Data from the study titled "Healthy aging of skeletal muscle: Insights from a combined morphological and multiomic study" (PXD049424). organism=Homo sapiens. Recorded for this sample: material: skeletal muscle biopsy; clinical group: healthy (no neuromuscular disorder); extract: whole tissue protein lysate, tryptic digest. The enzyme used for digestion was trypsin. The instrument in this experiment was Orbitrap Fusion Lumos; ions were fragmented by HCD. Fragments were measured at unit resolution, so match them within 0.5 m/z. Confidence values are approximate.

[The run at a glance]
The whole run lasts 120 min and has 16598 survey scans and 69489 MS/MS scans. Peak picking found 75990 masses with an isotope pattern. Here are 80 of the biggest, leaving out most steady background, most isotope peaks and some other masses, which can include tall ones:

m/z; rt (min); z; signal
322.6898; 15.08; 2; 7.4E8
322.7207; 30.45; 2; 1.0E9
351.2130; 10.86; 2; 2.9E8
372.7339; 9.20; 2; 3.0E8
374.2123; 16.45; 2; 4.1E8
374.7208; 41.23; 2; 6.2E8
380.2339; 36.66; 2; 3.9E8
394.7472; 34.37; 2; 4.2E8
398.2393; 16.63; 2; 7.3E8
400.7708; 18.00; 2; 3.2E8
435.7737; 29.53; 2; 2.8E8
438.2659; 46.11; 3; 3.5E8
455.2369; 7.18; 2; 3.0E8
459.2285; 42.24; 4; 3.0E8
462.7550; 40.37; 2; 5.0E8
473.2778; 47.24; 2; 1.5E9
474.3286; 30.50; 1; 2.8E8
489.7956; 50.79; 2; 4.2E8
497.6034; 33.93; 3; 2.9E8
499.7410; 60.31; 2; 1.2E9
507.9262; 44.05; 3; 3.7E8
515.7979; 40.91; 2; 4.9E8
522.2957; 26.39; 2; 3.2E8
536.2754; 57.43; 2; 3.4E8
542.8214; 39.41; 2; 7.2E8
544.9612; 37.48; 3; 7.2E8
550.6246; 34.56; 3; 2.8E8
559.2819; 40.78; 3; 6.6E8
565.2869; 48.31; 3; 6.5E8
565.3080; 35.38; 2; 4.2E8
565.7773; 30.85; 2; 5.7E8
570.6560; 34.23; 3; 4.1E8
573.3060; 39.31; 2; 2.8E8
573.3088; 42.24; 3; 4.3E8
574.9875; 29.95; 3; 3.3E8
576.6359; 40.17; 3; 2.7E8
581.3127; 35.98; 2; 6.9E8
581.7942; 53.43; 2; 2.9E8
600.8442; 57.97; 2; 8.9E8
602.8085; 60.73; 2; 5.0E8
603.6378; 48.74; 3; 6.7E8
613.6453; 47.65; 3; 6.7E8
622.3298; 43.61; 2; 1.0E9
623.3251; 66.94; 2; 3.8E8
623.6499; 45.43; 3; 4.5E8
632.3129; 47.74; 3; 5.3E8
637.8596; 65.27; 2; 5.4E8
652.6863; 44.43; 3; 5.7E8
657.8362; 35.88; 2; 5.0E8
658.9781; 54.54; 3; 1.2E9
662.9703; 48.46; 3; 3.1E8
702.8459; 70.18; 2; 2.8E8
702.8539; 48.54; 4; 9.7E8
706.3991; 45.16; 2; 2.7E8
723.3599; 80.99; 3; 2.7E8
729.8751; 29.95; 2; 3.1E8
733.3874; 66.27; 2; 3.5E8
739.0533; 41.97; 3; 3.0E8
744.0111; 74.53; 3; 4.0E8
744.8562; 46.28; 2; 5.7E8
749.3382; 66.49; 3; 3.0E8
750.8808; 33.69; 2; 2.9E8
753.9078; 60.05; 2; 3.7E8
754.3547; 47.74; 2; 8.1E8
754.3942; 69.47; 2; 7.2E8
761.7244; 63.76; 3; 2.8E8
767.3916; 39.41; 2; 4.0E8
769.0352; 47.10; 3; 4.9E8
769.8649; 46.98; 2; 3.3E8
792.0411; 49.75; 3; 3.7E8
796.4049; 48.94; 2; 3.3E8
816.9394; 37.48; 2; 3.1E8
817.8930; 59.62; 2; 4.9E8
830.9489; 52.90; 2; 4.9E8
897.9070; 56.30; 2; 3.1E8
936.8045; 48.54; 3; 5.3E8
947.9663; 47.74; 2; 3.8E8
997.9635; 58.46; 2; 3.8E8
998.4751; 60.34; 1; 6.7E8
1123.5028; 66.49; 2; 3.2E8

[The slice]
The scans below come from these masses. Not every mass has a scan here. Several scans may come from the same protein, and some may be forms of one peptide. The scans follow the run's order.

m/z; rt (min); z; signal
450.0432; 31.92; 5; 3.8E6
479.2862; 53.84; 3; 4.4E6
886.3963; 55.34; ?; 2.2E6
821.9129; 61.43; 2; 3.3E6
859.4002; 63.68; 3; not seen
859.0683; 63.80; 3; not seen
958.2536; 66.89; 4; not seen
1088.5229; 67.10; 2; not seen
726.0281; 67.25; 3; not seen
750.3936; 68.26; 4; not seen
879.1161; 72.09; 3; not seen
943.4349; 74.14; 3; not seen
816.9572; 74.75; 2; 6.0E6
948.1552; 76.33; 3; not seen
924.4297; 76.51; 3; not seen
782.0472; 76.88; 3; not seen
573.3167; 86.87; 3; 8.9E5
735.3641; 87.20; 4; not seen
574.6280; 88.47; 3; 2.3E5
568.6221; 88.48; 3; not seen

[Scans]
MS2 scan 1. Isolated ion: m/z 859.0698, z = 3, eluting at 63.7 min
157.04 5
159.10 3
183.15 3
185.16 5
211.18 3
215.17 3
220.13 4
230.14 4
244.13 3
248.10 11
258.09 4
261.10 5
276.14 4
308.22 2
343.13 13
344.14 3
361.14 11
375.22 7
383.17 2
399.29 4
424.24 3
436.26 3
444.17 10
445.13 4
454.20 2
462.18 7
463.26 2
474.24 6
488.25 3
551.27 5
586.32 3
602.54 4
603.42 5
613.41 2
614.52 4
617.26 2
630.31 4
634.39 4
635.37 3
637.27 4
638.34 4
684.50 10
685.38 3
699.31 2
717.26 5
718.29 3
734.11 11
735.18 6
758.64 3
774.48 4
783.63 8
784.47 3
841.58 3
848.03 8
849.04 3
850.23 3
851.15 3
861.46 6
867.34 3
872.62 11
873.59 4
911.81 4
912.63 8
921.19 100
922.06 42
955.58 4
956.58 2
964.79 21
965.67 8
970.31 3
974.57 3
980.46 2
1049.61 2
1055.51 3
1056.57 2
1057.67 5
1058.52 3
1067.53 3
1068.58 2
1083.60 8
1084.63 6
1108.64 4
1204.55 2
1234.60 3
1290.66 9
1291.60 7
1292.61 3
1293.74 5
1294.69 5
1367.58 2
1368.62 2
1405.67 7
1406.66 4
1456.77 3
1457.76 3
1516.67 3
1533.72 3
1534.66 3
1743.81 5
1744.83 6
Interpretation: C[+57.0215]SLTWSPPLQDGGSDISHYVVEK
P(correct): 90%
Not ruled out: none found
Source protein: Titin (TTN, Q8WZ42)
Fragment annotation: 159.10 is immonium W; 220.13 is a(2); 230.14 is b(2)-H2O; 248.10 is b(2); 258.09 is y(2)-H2O; 276.14 is y(2); 343.13 is b(3)-H2O; 361.14 is b(3); 375.22 is y(3); 444.17 is b(4)-H2O; 445.13 is b(4)-H2O 13C; 462.18 is b(4); 463.26 is b(4) 13C; 474.24 is y(4); 617.26 is y(11) 2+; 630.31 is b(5)-H2O; 717.26 is b(6)-H2O; 718.29 is b(6)-H2O 13C; 774.48 is y(6); 861.46 is y(7); 872.62 is y(16) 2+; 921.19 is y(17) 2+; 964.79 is y(18) 2+; 974.57 is y(8); 1057.67 is y(19) 2+; 1290.66 is y(12); 1291.60 is y(12) 13C; 1405.67 is y(13); 1406.66 is y(13) 13C; 1533.72 is y(14); 1534.66 is y(14) 13C; 1743.81 is y(16); 1744.83 is y(16) 13C

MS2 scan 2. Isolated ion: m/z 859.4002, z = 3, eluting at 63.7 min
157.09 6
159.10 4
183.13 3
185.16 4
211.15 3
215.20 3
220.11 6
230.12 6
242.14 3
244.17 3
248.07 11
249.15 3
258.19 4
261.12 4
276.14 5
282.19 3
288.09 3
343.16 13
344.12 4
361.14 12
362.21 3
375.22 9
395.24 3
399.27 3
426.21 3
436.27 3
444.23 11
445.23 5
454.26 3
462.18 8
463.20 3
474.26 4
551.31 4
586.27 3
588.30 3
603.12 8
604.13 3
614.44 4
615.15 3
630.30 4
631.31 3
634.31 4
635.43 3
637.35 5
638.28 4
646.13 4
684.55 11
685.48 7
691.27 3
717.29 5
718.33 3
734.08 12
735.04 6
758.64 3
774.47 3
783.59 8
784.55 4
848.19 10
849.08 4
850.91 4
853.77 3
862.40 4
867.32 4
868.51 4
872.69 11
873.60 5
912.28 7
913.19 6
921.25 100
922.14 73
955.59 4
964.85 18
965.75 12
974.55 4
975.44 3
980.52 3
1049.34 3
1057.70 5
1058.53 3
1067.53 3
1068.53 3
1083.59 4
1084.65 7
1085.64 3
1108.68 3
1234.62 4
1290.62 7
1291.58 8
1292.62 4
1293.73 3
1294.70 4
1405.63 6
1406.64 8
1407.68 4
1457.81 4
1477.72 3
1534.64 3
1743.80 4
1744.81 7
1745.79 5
Interpretation: C[+57.0215]SLTWSPPLQ[+0.9840]DGGSDISHYVVEK
P(correct): 50%
Not ruled out: none found
Source protein: Titin (TTN, Q8WZ42), if the peptide is right
Fragment annotation: 159.10 is immonium W; 220.11 is a(2); 230.12 is b(2)-H2O; 248.07 is b(2); 258.19 is y(2)-H2O; 276.14 is y(2); 343.16 is b(3)-H2O; 361.14 is b(3); 362.21 is b(3) 13C; 375.22 is y(3); 444.23 is b(4)-H2O; 462.18 is b(4); 474.26 is y(4); 630.30 is b(5)-H2O; 637.35 is y(5); 717.29 is b(6)-H2O; 718.33 is b(6)-H2O 13C; 774.47 is y(6); 872.69 is y(16) 2+; 921.25 is y(17) 2+; 964.85 is y(18) 2+; 974.55 is y(8); 975.44 is y(8) 13C; 1108.68 is y(20) 2+; 1290.62 is y(12); 1405.63 is y(13); 1534.64 is y(14); 1744.81 is y(16); 1745.79 is y(16) 13C

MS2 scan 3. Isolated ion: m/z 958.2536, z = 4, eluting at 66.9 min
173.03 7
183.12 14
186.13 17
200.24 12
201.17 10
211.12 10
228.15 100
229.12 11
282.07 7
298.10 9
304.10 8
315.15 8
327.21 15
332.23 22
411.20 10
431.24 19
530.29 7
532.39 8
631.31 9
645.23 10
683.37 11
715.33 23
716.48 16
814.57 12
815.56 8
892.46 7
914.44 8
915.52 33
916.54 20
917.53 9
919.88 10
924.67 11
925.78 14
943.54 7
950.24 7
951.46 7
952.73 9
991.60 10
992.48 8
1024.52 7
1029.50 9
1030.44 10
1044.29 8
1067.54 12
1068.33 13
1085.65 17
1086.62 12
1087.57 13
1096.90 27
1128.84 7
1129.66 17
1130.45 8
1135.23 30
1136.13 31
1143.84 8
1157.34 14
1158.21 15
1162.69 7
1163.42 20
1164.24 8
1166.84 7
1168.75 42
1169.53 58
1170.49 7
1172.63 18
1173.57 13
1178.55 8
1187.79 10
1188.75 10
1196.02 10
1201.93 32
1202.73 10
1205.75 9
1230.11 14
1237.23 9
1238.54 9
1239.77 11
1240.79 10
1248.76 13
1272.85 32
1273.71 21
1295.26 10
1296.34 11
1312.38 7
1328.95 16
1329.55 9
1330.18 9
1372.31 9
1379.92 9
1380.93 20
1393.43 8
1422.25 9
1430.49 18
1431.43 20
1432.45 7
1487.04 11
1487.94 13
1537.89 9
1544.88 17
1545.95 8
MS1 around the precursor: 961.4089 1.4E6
Interpretation: INVTDSLDLTTLSIKETHKDDGGQYGITVANVVGQK
P(correct): 99%
Not ruled out: none found
Source protein: Titin (TTN, Q8WZ42)
Fragment annotation: 200.24 is a(2); 211.12 is b(2)-NH3; 228.15 is b(2); 315.15 is y(3)-NH3; 327.21 is b(3); 332.23 is y(3); 411.20 is b(4)-NH3; 431.24 is y(4); 530.29 is y(5); 715.33 is y(7); 814.57 is y(8); 815.56 is y(8) 13C; 915.52 is y(9); 916.54 is y(9) 13C; 943.54 is a(9); 991.60 is b(18) 2+ or y(28) 3+; 1044.29 is y(20) 2+; 1085.65 is y(11); 1086.62 is y(11) 13C; 1096.90 is y(31) 3+; 1135.23 is y(32) 3+; 1168.75 is y(33) 3+; 1172.63 is y(22) 2+; 1201.93 is y(34) 3+; 1248.76 is y(12); 1272.85 is y(24) 2+; 1329.55 is y(25) 2+; 1379.92 is y(26) 2+; 1430.49 is y(27) 2+; 1487.04 is y(28) 2+

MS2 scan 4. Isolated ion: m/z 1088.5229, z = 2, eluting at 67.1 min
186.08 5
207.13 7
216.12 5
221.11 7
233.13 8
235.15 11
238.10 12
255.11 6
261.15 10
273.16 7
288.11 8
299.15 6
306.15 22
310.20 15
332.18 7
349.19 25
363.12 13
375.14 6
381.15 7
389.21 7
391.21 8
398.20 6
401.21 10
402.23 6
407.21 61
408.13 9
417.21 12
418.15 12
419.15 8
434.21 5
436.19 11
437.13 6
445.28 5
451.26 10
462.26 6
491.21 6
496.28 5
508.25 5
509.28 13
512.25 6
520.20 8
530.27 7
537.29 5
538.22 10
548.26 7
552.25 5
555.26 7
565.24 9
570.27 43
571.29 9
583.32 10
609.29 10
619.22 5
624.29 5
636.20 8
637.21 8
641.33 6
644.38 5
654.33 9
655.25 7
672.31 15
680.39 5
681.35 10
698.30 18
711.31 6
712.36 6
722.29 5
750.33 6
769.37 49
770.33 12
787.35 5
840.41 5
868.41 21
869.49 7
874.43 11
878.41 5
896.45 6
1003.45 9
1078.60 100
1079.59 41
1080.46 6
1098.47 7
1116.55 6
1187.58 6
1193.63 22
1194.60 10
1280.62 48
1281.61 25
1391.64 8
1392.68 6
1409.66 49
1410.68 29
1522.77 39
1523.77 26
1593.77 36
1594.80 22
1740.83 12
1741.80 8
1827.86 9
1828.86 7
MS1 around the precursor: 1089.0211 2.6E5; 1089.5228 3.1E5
Interpretation: YGQSFALESDPIVAQYPYK
P(correct): 90%
Not ruled out: none found
Source protein: Titin (TTN, Q8WZ42)
Fragment annotation: 221.11 is b(2); 310.20 is y(2); 332.18 is b(3)-NH3; 349.19 is b(3); 389.21 is y(3)-H2O; 407.21 is y(3); 436.19 is b(4); 552.25 is y(4)-H2O; 555.26 is a(5); 565.24 is b(5)-H2O; 570.27 is y(4); 571.29 is y(4) 13C; 583.32 is b(5); 636.20 is b(6)-H2O; 637.21 is b(6)-NH3; 654.33 is b(6); 680.39 is y(5)-H2O; 681.35 is y(5)-NH3; 698.30 is y(5); 750.33 is b(7)-NH3; 769.37 is y(6); 770.33 is y(6) 13C; 868.41 is y(7); 869.49 is y(7) 13C; 878.41 is b(8)-H2O; 896.45 is b(8); 1078.60 is y(9); 1098.47 is b(10); 1193.63 is y(10); 1194.60 is y(10) 13C; 1280.62 is y(11); 1281.61 is y(11) 13C; 1391.64 is y(12)-H2O; 1409.66 is y(12); 1410.68 is y(12) 13C; 1522.77 is y(13); 1523.77 is y(13) 13C; 1593.77 is y(14); 1594.80 is y(14) 13C; 1740.83 is y(15); 1827.86 is y(16); 1828.86 is y(16) 13C

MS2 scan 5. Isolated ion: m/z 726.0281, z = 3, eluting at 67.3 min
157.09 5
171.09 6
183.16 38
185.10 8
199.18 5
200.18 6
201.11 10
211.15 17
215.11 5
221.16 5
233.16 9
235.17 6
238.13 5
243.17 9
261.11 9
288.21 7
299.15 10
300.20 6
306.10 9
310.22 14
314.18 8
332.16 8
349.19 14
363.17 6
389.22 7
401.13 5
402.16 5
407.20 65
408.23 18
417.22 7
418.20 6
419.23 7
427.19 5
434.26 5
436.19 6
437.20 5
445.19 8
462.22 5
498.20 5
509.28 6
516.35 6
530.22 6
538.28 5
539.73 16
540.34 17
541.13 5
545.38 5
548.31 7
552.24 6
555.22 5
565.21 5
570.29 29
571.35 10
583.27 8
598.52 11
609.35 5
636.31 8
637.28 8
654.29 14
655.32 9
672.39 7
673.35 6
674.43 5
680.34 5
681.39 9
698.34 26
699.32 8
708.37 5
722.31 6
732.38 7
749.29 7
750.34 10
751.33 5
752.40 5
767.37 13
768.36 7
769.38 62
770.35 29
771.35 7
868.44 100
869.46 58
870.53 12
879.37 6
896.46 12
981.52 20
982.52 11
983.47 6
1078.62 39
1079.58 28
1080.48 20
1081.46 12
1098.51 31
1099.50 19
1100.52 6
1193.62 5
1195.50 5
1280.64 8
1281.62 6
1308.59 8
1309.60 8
The same neutral mass as scan 4, in a different charge state and at about the same time. Shared peaks include that scan's y(3), y(4), y(5), y(6), y(7), y(9), y(10) and y(11).
Interpretation: YGQSFALESDPIVAQYPYK
P(correct): 99%
Not ruled out: none found
Source protein: Titin (TTN, Q8WZ42)
Fragment annotation: 221.16 is b(2); 310.22 is y(2); 332.16 is b(3)-NH3; 349.19 is b(3); 389.22 is y(3)-H2O; 407.20 is y(3); 419.23 is b(4)-NH3; 436.19 is b(4); 539.73 is y(9) 2+; 552.24 is y(4)-H2O; 555.22 is a(5); 565.21 is b(5)-H2O; 570.29 is y(4); 571.35 is y(4) 13C; 583.27 is b(5); 598.52 is b(11) 2+; 636.31 is b(6)-H2O; 654.29 is b(6); 680.34 is y(5)-H2O; 681.39 is y(5)-NH3; 698.34 is y(5); 699.32 is y(5) 13C; 750.34 is b(7)-NH3; 767.37 is b(7); 768.36 is b(7) 13C; 769.38 is y(6); 770.35 is y(6) 13C; 868.44 is y(7); 869.46 is y(7) 13C; 879.37 is b(8)-NH3; 896.46 is b(8); 981.52 is y(8); 982.52 is y(8) 13C; 1078.62 is y(9); 1079.58 is y(9) 13C; 1098.51 is b(10); 1099.50 is b(10) 13C; 1193.62 is y(10); 1195.50 is b(11); 1280.64 is y(11); 1281.62 is y(11) 13C; 1308.59 is b(12)

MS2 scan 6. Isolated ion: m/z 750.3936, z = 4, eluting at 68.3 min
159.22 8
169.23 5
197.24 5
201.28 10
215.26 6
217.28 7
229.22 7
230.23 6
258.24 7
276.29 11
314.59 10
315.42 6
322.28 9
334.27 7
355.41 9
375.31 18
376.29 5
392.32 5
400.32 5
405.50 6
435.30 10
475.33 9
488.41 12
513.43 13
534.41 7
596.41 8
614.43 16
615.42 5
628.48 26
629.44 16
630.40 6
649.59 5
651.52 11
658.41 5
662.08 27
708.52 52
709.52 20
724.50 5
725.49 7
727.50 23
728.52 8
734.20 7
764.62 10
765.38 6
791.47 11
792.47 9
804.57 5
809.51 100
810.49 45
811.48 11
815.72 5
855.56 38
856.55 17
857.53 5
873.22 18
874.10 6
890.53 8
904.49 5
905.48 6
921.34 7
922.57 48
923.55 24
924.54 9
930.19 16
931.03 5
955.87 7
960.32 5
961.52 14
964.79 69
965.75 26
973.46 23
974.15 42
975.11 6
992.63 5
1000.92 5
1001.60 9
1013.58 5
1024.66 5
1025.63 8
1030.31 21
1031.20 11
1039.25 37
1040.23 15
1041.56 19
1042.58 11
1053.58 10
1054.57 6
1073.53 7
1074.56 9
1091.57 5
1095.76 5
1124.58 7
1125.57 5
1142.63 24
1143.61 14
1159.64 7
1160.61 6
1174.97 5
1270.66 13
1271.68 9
Interpretation: RNEITLQWTKPVYDGGSMITGYIVEK
P(correct): 90%
Not ruled out: none found
Source protein: Titin (TTN, Q8WZ42)
Fragment annotation: 159.22 is immonium W; 258.24 is y(2)-H2O; 276.29 is y(2); 375.31 is y(3); 376.29 is y(3) 13C; 400.32 is b(3); 488.41 is y(4); 513.43 is b(4); 596.41 is b(5)-H2O; 614.43 is b(5); 615.42 is b(5) 13C; 651.52 is y(5); 708.52 is y(6); 727.50 is b(6); 728.52 is b(6) 13C; 764.62 is b(20) 3+; 791.47 is y(7)-H2O; 809.51 is y(7); 810.49 is y(7) 13C; 815.72 is b(13) 2+; 855.56 is b(7); 856.55 is b(7) 13C; 873.22 is b(14) 2+; 922.57 is y(8); 923.55 is y(8) 13C; 930.19 is b(16) 2+; 964.79 is b(17)-H2O 2+; 973.46 is b(17) 2+; 1013.58 is a(8); 1024.66 is b(8)-NH3; 1030.31 is b(18)-H2O 2+; 1039.25 is b(18) 2+; 1041.56 is b(8); 1042.58 is b(8) 13C; 1053.58 is y(9); 1054.57 is y(9) 13C; 1095.76 is b(19) 2+; 1142.63 is b(9); 1143.61 is b(9) 13C; 1270.66 is b(10); 1271.68 is b(10) 13C

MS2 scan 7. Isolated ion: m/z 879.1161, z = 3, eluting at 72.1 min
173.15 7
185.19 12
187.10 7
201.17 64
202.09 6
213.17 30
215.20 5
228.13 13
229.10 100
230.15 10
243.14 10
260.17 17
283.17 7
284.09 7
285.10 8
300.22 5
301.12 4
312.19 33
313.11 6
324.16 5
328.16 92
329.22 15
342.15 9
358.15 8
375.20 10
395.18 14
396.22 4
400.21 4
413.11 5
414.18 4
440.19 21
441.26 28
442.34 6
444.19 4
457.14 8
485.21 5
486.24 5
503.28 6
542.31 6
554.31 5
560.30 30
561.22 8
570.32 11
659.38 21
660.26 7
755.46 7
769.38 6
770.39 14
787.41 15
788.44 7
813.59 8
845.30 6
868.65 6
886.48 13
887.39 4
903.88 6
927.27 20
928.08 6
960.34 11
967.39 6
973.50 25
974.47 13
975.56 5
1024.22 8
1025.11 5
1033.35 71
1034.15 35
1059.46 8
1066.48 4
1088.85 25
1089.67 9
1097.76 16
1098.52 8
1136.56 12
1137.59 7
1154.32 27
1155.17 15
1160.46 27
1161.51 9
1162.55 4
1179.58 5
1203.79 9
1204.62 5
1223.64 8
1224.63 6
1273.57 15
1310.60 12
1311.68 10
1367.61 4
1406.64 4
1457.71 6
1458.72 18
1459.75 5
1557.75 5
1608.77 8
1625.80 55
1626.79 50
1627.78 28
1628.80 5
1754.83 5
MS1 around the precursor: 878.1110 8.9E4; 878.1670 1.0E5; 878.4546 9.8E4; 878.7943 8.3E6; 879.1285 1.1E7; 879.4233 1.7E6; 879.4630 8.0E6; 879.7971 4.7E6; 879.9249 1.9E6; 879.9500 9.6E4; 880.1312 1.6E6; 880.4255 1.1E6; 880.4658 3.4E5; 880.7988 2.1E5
Interpretation: DLVIEPDVKPAFSSYSVQVGQDLK as its M+1 isotope
P(correct): 55%
Not ruled out: none found
Source protein: Titin (TTN, Q8WZ42), if the peptide is right
Fragment annotation: 201.17 is a(2); 229.10 is b(2); 243.14 is y(2)-NH3; 260.17 is y(2); 300.22 is a(3); 328.16 is b(3); 358.15 is y(3)-NH3; 375.20 is y(3); 441.26 is b(4); 442.34 is b(4) 13C; 485.21 is y(4)-H2O; 503.28 is y(4); 560.30 is y(5); 561.22 is y(5) 13C; 570.32 is b(5); 659.38 is y(6); 660.26 is y(6) 13C; 769.38 is y(7)-H2O; 770.39 is y(7)-NH3; 787.41 is y(7); 788.44 is y(7) 13C; 813.59 is y(15) 2+; 886.48 is y(8); 887.39 is y(8) 13C; 927.27 is y(17) 2+; 973.50 is y(9); 974.47 is y(9) 13C; 1024.22 is y(19)-H2O 2+; 1033.35 is y(19) 2+; 1066.48 is b(20) 2+; 1097.76 is y(20) 2+; 1136.56 is y(10); 1137.59 is y(10) 13C; 1154.32 is y(21) 2+; 1203.79 is y(22) 2+; 1223.64 is y(11); 1224.63 is y(11) 13C; 1310.60 is y(12); 1311.68 is y(12) 13C; 1457.71 is y(13); 1608.77 is y(15)-NH3; 1625.80 is y(15); 1626.79 is y(15) 13C

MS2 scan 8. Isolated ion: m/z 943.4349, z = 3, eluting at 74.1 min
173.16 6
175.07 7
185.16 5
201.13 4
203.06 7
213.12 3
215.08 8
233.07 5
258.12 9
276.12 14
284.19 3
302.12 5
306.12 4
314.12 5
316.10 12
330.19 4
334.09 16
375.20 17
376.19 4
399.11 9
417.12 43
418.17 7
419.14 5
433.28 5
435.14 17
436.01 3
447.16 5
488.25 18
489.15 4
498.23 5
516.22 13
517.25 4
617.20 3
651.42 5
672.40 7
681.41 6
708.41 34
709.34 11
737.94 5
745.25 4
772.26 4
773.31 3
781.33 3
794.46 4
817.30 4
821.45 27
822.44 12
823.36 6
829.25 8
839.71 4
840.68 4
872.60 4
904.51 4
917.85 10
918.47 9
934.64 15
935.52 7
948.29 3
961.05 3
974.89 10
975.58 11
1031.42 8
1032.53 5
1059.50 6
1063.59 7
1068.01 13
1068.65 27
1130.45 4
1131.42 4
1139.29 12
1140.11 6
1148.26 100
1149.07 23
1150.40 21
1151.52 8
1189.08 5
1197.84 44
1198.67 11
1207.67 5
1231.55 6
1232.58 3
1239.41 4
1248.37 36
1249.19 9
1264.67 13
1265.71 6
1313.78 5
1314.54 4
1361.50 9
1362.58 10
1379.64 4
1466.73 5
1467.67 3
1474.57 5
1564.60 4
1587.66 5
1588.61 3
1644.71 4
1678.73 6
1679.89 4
Interpretation: DSMTVC[+57.0215]WNRPDSDGGSEIIGYIVEK
P(correct): 99%
Not ruled out: none found
Source protein: Titin (TTN, Q8WZ42)
Fragment annotation: 175.07 is a(2); 203.06 is b(2); 258.12 is y(2)-H2O; 276.12 is y(2); 306.12 is a(3); 316.10 is b(3)-H2O; 334.09 is b(3); 375.20 is y(3); 376.19 is y(3) 13C; 417.12 is b(4)-H2O; 418.17 is b(4)-H2O 13C; 435.14 is b(4); 436.01 is b(4) 13C; 488.25 is y(4); 489.15 is y(4) 13C; 516.22 is b(5)-H2O; 517.25 is b(5)-H2O 13C; 651.42 is y(5); 708.41 is y(6); 709.34 is y(6) 13C; 821.45 is y(7); 822.44 is y(7) 13C; 917.85 is y(17) 2+; 934.64 is y(8); 935.52 is y(8) 13C; 974.89 is y(18) 2+; 1063.59 is y(9); 1068.01 is y(19) 2+; 1148.26 is y(20) 2+; 1150.40 is b(9); 1151.52 is b(9) 13C; 1197.84 is y(21) 2+; 1207.67 is y(11); 1248.37 is y(22) 2+; 1264.67 is y(12); 1265.71 is y(12) 13C; 1313.78 is y(23) 2+; 1362.58 is b(11); 1379.64 is y(13); 1466.73 is y(14); 1467.67 is y(14) 13C; 1564.60 is b(13)

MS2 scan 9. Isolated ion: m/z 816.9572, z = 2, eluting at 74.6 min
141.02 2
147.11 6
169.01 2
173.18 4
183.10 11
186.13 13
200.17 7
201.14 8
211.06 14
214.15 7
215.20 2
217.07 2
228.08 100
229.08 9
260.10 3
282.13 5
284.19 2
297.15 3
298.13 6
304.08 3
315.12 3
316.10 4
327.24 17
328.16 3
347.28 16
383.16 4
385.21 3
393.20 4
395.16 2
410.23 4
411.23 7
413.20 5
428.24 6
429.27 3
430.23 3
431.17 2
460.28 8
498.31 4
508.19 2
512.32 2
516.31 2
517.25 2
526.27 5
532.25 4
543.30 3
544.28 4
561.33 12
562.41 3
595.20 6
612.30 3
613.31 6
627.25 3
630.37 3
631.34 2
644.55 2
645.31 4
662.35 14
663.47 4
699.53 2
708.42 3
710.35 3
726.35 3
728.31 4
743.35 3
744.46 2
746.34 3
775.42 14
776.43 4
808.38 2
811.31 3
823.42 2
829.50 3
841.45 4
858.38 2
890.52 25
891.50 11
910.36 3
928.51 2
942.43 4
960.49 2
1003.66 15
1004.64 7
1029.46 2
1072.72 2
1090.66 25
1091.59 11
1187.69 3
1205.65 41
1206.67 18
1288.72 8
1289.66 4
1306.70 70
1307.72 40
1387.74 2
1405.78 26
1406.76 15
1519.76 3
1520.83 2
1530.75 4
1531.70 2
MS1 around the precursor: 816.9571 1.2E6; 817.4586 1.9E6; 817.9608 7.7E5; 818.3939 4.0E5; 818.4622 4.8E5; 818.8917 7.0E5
Interpretation: INVTDSLDLTTLSIK
P(correct): 99%
Not ruled out: none found
Source protein: Titin (TTN, Q8WZ42)
Fragment annotation: 147.11 is y(1); 200.17 is a(2); 211.06 is b(2)-NH3; 228.08 is b(2); 260.10 is y(2); 327.24 is b(3); 347.28 is y(3); 410.23 is b(4)-H2O; 411.23 is b(4)-NH3; 428.24 is b(4); 460.28 is y(4); 526.27 is b(5)-NH3; 544.28 is y(5)-NH3; 561.33 is y(5); 562.41 is y(5) 13C; 612.30 is b(6)-H2O; 613.31 is b(6)-NH3; 630.37 is b(6); 662.35 is y(6); 663.47 is y(6) 13C; 726.35 is b(7)-NH3; 743.35 is b(7); 775.42 is y(7); 776.43 is y(7) 13C; 841.45 is b(8)-NH3; 858.38 is b(8); 890.52 is y(8); 891.50 is y(8) 13C; 1003.66 is y(9); 1004.64 is y(9) 13C; 1090.66 is y(10); 1091.59 is y(10) 13C; 1187.69 is y(11)-H2O; 1205.65 is y(11); 1206.67 is y(11) 13C; 1288.72 is y(12)-H2O; 1306.70 is y(12); 1307.72 is y(12) 13C; 1387.74 is y(13)-H2O; 1405.78 is y(13); 1406.76 is y(13) 13C; 1519.76 is y(14); 1520.83 is y(14) 13C

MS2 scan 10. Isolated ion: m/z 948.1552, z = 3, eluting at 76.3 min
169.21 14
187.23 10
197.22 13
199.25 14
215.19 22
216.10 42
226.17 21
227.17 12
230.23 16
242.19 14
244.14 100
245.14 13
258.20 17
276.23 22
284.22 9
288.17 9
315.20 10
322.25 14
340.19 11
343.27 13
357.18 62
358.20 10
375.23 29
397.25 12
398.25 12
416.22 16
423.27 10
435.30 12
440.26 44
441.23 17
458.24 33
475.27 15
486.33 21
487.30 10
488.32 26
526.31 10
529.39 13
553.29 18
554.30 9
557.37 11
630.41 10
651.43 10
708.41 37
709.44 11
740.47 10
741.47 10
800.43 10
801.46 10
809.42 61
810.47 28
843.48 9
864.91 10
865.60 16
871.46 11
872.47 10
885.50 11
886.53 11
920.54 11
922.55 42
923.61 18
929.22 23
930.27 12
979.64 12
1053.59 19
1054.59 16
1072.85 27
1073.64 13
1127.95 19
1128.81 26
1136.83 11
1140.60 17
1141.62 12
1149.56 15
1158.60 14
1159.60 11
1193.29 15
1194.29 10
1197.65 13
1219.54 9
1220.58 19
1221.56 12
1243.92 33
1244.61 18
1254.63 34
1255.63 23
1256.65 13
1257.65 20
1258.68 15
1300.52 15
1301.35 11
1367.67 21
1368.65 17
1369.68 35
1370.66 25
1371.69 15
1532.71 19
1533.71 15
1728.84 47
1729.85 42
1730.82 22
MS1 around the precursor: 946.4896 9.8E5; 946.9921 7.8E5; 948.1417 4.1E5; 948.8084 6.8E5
Relative to scan 6, the neutral mass is about 156.10 Da lighter. Recurring here: that scan's y(2), y(3), y(4), y(5), y(6), y(7), y(8) and y(9). Moved by the same mass: that scan's b(3) to 244.14 (b(2) here), b(4) to 357.18 (b(3) here), b(5) to 458.24 (b(4) here), b(8) to 885.50 (b(7) here).
Interpretation: NEITLQWTKPVYDGGSMITGYIVEK
P(correct): 90%
Not ruled out: none found
Source protein: Titin (TTN, Q8WZ42)
Fragment annotation: 216.10 is a(2); 244.14 is b(2); 258.20 is y(2)-H2O; 276.23 is y(2); 340.19 is b(3)-NH3; 357.18 is b(3); 375.23 is y(3); 440.26 is b(4)-H2O; 458.24 is b(4); 488.32 is y(4); 553.29 is b(5)-H2O; 651.43 is y(5); 708.41 is y(6); 709.44 is y(6) 13C; 809.42 is y(7); 810.47 is y(7) 13C; 864.91 is y(16) 2+; 885.50 is b(7); 886.53 is b(16)-H2O 2+; 922.55 is y(8); 923.61 is y(8) 13C; 929.22 is y(17) 2+; 979.64 is y(18) 2+; 1053.59 is y(9); 1054.59 is y(9) 13C; 1072.85 is y(19) 2+; 1136.83 is y(20) 2+; 1140.60 is y(10); 1141.62 is y(10) 13C; 1193.29 is y(21) 2+; 1197.65 is y(11); 1243.92 is y(22) 2+; 1254.63 is y(12); 1255.63 is y(12) 13C; 1300.52 is y(23) 2+; 1369.68 is y(13); 1370.66 is y(13) 13C; 1532.71 is y(14); 1533.71 is y(14) 13C; 1728.84 is y(16); 1729.85 is y(16) 13C

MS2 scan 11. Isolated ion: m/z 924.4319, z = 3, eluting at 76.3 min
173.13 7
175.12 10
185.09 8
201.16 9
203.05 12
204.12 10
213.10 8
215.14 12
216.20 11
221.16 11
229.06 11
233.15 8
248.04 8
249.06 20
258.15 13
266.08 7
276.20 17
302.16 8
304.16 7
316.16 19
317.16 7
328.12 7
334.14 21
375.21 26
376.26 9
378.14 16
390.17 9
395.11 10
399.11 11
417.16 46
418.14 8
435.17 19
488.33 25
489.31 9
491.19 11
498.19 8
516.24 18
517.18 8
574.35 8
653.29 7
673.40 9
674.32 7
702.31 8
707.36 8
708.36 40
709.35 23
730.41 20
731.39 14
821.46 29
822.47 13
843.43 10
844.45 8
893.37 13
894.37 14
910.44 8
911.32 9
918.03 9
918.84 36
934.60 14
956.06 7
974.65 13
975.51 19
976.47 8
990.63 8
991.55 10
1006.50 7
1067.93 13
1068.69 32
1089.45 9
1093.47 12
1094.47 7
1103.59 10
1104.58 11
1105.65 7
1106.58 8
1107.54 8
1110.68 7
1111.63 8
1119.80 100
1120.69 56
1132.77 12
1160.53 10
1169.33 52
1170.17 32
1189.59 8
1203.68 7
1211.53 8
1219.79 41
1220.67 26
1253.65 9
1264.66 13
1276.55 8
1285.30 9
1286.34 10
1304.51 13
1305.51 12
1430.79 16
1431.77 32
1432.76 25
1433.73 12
Compared with scan 8, the neutral mass is about 57.01 Da lighter. Shared peaks include scan 8's y(3), y(4), y(6), y(7), y(8), y(12), y(17) 2+ and y(19) 2+. Shifted by that mass, divided by the ion's charge: that scan's b(9) to 1093.47, y(20) 2+ to 1119.80, y(21) 2+ to 1169.33, y(22) 2+ to 1219.79, y(23) 2+ to 1285.30.
Interpretation: DSMTVCWNRPDSDGGSEIIGYIVEK
P(correct): 99%
Not ruled out: none found
Source protein: Titin (TTN, Q8WZ42)
Fragment annotation: 175.12 is a(2); 185.09 is b(2)-H2O; 203.05 is b(2); 258.15 is y(2)-H2O; 276.20 is y(2); 316.16 is b(3)-H2O; 334.14 is b(3); 375.21 is y(3); 376.26 is y(3) 13C; 417.16 is b(4)-H2O; 418.14 is b(4)-H2O 13C; 435.17 is b(4); 488.33 is y(4); 489.31 is y(4) 13C; 516.24 is b(5)-H2O; 517.18 is b(5)-H2O 13C; 653.29 is b(11) 2+; 708.36 is y(6); 709.35 is y(6) 13C; 821.46 is y(7); 822.47 is y(7) 13C; 910.44 is b(17)-H2O 2+; 918.03 is y(17) 2+; 934.60 is y(8); 1067.93 is y(19) 2+; 1093.47 is b(9); 1094.47 is b(9) 13C; 1110.68 is y(20)-H2O 2+; 1119.80 is y(20) 2+; 1169.33 is y(21) 2+; 1189.59 is y(11)-H2O; 1219.79 is y(22) 2+; 1264.66 is y(12); 1285.30 is y(23) 2+

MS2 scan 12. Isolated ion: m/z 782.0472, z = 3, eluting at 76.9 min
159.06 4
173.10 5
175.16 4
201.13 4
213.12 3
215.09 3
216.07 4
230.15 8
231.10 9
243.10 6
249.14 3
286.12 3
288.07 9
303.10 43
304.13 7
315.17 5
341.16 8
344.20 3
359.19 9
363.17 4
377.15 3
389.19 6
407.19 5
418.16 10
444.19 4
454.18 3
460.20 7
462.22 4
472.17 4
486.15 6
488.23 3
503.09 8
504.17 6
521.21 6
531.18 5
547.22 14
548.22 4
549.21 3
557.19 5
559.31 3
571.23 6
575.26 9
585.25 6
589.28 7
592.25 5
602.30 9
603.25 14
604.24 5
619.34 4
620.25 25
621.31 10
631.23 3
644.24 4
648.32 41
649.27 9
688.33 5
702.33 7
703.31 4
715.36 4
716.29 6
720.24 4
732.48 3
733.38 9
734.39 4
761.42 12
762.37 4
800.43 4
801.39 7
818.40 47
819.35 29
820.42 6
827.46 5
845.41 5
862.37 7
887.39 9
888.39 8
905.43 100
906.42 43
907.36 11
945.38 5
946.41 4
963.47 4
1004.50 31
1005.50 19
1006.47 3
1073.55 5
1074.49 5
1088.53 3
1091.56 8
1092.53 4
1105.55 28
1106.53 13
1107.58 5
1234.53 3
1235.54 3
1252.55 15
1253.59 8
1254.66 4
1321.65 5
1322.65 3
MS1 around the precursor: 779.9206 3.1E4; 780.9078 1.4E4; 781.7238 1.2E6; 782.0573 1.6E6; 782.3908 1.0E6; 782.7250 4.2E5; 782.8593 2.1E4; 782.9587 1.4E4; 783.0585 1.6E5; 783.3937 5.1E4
Interpretation: ASFTNVIETQFTVSGLTEDQR as its M+1 isotope
P(correct): 45%
Not ruled out: ASFTNVIETQ[+0.9840]FTVSGLTEDQR (35%)
The extra dalton could be deamidation or an isotope peak.
Source protein: Titin (TTN, Q8WZ42)
Fragment annotation, taking the likeliest candidate: 159.06 is b(2); 175.16 is y(1); 286.12 is y(2)-NH3; 288.07 is b(3)-H2O; 303.10 is y(2); 389.19 is b(4)-H2O; 407.19 is b(4); 418.16 is y(3); 503.09 is y(9) 2+ or b(5)-H2O; 521.21 is b(5); 547.22 is y(4); 548.22 is y(4) 13C; 602.30 is b(6)-H2O; 603.25 is b(6)-NH3; 604.24 is b(6)-NH3 13C; 620.25 is b(6); 621.31 is b(6) 13C; 631.23 is y(5)-NH3; 648.32 is y(5); 649.27 is y(5) 13C; 715.36 is b(7)-H2O; 733.38 is b(7); 734.39 is b(7) 13C; 761.42 is y(6); 762.37 is y(6) 13C; 800.43 is y(7)-H2O; 801.39 is y(7)-NH3; 818.40 is y(7); 819.35 is y(7) 13C; 845.41 is b(8)-NH3; 887.39 is y(8)-H2O; 905.43 is y(8); 906.42 is y(8) 13C; 1004.50 is y(9); 1005.50 is y(9) 13C; 1073.55 is b(10)-H2O; 1091.56 is b(10); 1092.53 is b(10) 13C; 1105.55 is y(10); 1106.53 is y(10) 13C; 1252.55 is y(11); 1253.59 is y(11) 13C; 1321.65 is b(12)-H2O

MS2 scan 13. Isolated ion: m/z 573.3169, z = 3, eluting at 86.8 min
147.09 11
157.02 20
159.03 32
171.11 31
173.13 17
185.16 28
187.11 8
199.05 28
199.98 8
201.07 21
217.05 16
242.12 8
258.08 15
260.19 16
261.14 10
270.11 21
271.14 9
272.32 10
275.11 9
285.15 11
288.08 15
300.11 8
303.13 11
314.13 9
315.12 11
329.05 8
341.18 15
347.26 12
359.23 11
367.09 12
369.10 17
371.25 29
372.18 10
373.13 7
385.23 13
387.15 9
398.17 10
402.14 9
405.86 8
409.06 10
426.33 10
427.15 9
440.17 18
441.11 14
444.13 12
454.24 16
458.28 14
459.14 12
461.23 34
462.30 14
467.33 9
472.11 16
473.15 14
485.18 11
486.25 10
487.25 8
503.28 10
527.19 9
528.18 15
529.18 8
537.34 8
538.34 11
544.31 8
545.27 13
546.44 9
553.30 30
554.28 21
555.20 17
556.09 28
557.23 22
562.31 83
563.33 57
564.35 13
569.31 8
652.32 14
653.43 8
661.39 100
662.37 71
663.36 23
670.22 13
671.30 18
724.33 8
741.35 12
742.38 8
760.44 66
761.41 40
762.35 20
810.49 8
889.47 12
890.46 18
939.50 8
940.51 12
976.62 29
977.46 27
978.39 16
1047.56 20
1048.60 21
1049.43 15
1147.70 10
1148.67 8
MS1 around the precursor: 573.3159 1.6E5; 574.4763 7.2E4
Interpretation: LAWTVVASEVVTN[+0.9840]SLK
P(correct): 65%
Not ruled out: none found
Source protein: Titin (TTN, Q8WZ42), if the peptide is right
Fragment annotation: 147.09 is y(1); 159.03 is immonium W; 185.16 is b(2); 260.19 is y(2); 347.26 is y(3); 371.25 is b(3); 372.18 is b(3) 13C; 454.24 is b(4)-H2O; 462.30 is y(4); 545.27 is y(5)-H2O; 553.30 is b(5)-H2O; 563.33 is y(5); 564.35 is y(5) 13C; 662.37 is y(6); 663.36 is y(6) 13C; 810.49 is b(8)-H2O; 890.46 is y(8); 939.50 is b(9)-H2O; 1048.60 is y(10); 1049.43 is y(10) 13C; 1147.70 is y(11); 1148.67 is y(11) 13C

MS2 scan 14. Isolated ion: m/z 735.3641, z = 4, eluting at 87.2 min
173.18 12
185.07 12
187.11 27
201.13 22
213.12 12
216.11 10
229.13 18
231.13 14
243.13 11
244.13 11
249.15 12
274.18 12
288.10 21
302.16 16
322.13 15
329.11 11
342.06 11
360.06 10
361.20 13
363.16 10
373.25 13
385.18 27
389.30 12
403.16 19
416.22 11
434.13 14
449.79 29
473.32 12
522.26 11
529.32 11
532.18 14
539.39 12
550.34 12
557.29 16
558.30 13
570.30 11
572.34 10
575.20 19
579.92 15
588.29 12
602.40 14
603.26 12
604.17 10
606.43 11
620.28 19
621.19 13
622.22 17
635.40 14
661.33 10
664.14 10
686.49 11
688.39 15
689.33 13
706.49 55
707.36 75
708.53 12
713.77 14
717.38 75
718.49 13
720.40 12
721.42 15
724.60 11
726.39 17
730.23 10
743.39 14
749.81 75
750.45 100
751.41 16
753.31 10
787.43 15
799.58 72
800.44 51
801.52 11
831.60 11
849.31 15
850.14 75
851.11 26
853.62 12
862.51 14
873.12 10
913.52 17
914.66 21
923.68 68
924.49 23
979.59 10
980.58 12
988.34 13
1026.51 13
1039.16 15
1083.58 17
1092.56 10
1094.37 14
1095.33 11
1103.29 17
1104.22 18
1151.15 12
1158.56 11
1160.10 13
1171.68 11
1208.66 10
Interpretation: ASFTNVIETQFTVSGLTEDQRYEFR
P(correct): 99%
Not ruled out: none found
Source protein: Titin (TTN, Q8WZ42)
Fragment annotation: 288.10 is b(3)-H2O; 322.13 is y(2); 620.28 is b(6); 707.36 is y(11) 2+; 862.51 is b(8); 1039.16 is y(17) 2+; 1160.10 is y(19) 2+

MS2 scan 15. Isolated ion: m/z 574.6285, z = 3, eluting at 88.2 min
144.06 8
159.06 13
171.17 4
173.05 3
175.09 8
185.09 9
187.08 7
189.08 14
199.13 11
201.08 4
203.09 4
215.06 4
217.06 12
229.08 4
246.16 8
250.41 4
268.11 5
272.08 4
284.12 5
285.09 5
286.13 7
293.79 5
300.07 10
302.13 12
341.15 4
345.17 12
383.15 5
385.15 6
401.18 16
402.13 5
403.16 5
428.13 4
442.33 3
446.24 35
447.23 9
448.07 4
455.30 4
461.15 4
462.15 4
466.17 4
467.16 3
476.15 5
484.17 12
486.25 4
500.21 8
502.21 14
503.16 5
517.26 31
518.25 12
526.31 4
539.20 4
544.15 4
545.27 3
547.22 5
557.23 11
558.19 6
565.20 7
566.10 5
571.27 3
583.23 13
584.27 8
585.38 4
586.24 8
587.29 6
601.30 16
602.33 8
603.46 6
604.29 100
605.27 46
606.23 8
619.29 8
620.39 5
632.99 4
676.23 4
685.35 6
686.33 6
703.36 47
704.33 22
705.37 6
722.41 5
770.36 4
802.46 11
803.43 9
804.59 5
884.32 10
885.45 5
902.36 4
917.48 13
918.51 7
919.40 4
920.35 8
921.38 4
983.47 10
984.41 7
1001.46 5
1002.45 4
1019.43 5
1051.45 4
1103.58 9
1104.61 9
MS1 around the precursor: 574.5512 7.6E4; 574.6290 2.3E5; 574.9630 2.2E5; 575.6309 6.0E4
Interpretation: DTTTTVWDVVSATVAR
P(correct): 99%
Not ruled out: none found
Source protein: Titin (TTN, Q8WZ42)
Fragment annotation: 159.06 is immonium W; 175.09 is y(1); 189.08 is a(2); 199.13 is b(2)-H2O; 217.06 is b(2); 229.08 is y(2)-NH3; 246.16 is y(2); 300.07 is b(3)-H2O; 345.17 is y(3); 401.18 is b(4)-H2O; 402.13 is b(4)-H2O 13C; 446.24 is y(4); 447.23 is y(4) 13C; 500.21 is y(5)-NH3; 502.21 is b(5)-H2O; 503.16 is b(5)-H2O 13C; 517.26 is y(5); 518.25 is y(5) 13C; 604.29 is y(6); 605.27 is y(6) 13C; 619.29 is b(6); 685.35 is y(7)-H2O; 703.36 is y(7); 704.33 is y(7) 13C; 802.46 is y(8); 902.36 is b(8)-H2O; 917.48 is y(9); 918.51 is y(9) 13C; 920.35 is b(8); 921.38 is b(8) 13C; 1001.46 is b(9)-H2O; 1002.45 is b(9)-H2O 13C; 1019.43 is b(9); 1103.58 is y(10)

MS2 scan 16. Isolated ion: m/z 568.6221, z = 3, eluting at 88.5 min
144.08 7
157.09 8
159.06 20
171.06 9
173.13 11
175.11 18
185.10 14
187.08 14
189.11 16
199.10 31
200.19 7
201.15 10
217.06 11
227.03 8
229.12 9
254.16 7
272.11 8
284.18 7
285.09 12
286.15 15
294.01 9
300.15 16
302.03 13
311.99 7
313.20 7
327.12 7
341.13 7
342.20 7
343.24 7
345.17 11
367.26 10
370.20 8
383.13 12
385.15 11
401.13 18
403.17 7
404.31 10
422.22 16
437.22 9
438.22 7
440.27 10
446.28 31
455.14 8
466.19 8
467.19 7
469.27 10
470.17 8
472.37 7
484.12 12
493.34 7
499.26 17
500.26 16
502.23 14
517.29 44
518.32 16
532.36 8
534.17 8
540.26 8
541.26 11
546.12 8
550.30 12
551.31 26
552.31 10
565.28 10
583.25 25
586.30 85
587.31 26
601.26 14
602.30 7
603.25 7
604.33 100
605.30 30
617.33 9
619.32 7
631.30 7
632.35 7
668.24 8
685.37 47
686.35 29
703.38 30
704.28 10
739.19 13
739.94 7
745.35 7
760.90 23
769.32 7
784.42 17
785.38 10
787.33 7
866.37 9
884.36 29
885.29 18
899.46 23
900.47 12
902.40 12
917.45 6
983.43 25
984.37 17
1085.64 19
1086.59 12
Interpretation: DTTT[-18.0106]TVWDVVSATVAR
P(correct): 40%
Not ruled out: DTT[-18.0106]TTVWDVVSATVAR (30%); D[-18.0106]TTTTVWDVVSATVAR (10%); DTTTT[-18.0106]VWDVVSATVAR (10%)
The peaks do not settle the modification site.
Source protein: Titin (TTN, Q8WZ42)
Fragment annotation, taking the likeliest candidate: 157.09 is y(1)-H2O; 159.06 is immonium W; 173.13 is y(3) 2+; 175.11 is y(1); 189.11 is a(2); 199.10 is b(2)-H2O; 217.06 is b(2); 229.12 is y(2)-NH3; 300.15 is b(3)-H2O; 327.12 is y(3)-H2O; 345.17 is y(3); 383.13 is b(4)-H2O; 401.13 is b(4); 446.28 is y(4); 499.26 is y(5)-H2O; 502.23 is b(5); 517.29 is y(5); 518.32 is y(5) 13C; 583.25 is b(6)-H2O; 586.30 is y(6)-H2O; 601.26 is b(6); 602.30 is b(6) 13C; 604.33 is y(6); 605.30 is y(6) 13C; 703.38 is y(7); 704.28 is y(7) 13C; 769.32 is b(7)-H2O; 787.33 is b(7); 884.36 is b(8)-H2O; 885.29 is b(8)-H2O 13C; 902.40 is b(8); 917.45 is y(9); 983.43 is b(9)-H2O; 984.37 is b(9)-H2O 13C

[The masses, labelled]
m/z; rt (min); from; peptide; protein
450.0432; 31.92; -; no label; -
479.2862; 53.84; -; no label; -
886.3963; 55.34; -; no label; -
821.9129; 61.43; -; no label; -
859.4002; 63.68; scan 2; C[+57.0215]SLTWSPPLQ[+0.9840]DGGSDISHYVVEK (only a guess); TTN, if the peptide is right
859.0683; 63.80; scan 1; C[+57.0215]SLTWSPPLQDGGSDISHYVVEK; TTN
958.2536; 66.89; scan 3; INVTDSLDLTTLSIKETHKDDGGQYGITVANVVGQK; TTN
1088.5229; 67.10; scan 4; YGQSFALESDPIVAQYPYK; TTN
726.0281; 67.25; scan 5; YGQSFALESDPIVAQYPYK; TTN
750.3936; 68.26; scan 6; RNEITLQWTKPVYDGGSMITGYIVEK; TTN
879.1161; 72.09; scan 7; DLVIEPDVKPAFSSYSVQVGQDLK as its M+1 isotope (uncertain); TTN, if the peptide is right
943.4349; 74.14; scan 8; DSMTVC[+57.0215]WNRPDSDGGSEIIGYIVEK; TTN
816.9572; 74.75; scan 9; INVTDSLDLTTLSIK; TTN
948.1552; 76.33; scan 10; NEITLQWTKPVYDGGSMITGYIVEK; TTN
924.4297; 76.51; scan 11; DSMTVCWNRPDSDGGSEIIGYIVEK; TTN
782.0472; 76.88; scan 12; ASFTNVIETQFTVSGLTEDQR as its M+1 isotope (uncertain); TTN
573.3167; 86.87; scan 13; LAWTVVASEVVTN[+0.9840]SLK (uncertain); TTN, if the peptide is right
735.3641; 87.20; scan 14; ASFTNVIETQFTVSGLTEDQRYEFR; TTN
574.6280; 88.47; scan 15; DTTTTVWDVVSATVAR; TTN
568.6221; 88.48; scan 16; DTTT[-18.0106]TVWDVVSATVAR (site uncertain); TTN

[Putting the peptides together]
- Scans 1, 3, 4, 5, 6, 8, 9, 10, 11, 12, 14, 15 and 16: 10 peptides of Titin (TTN, Q8WZ42). These scans cover residues 24203-24238, 24291-24306, 24330-24348, 24461-24486, 24497-24521, 24663-24685 and 24760-24784 of its 34350 residues. Scans 2, 7 and 13 may belong here too.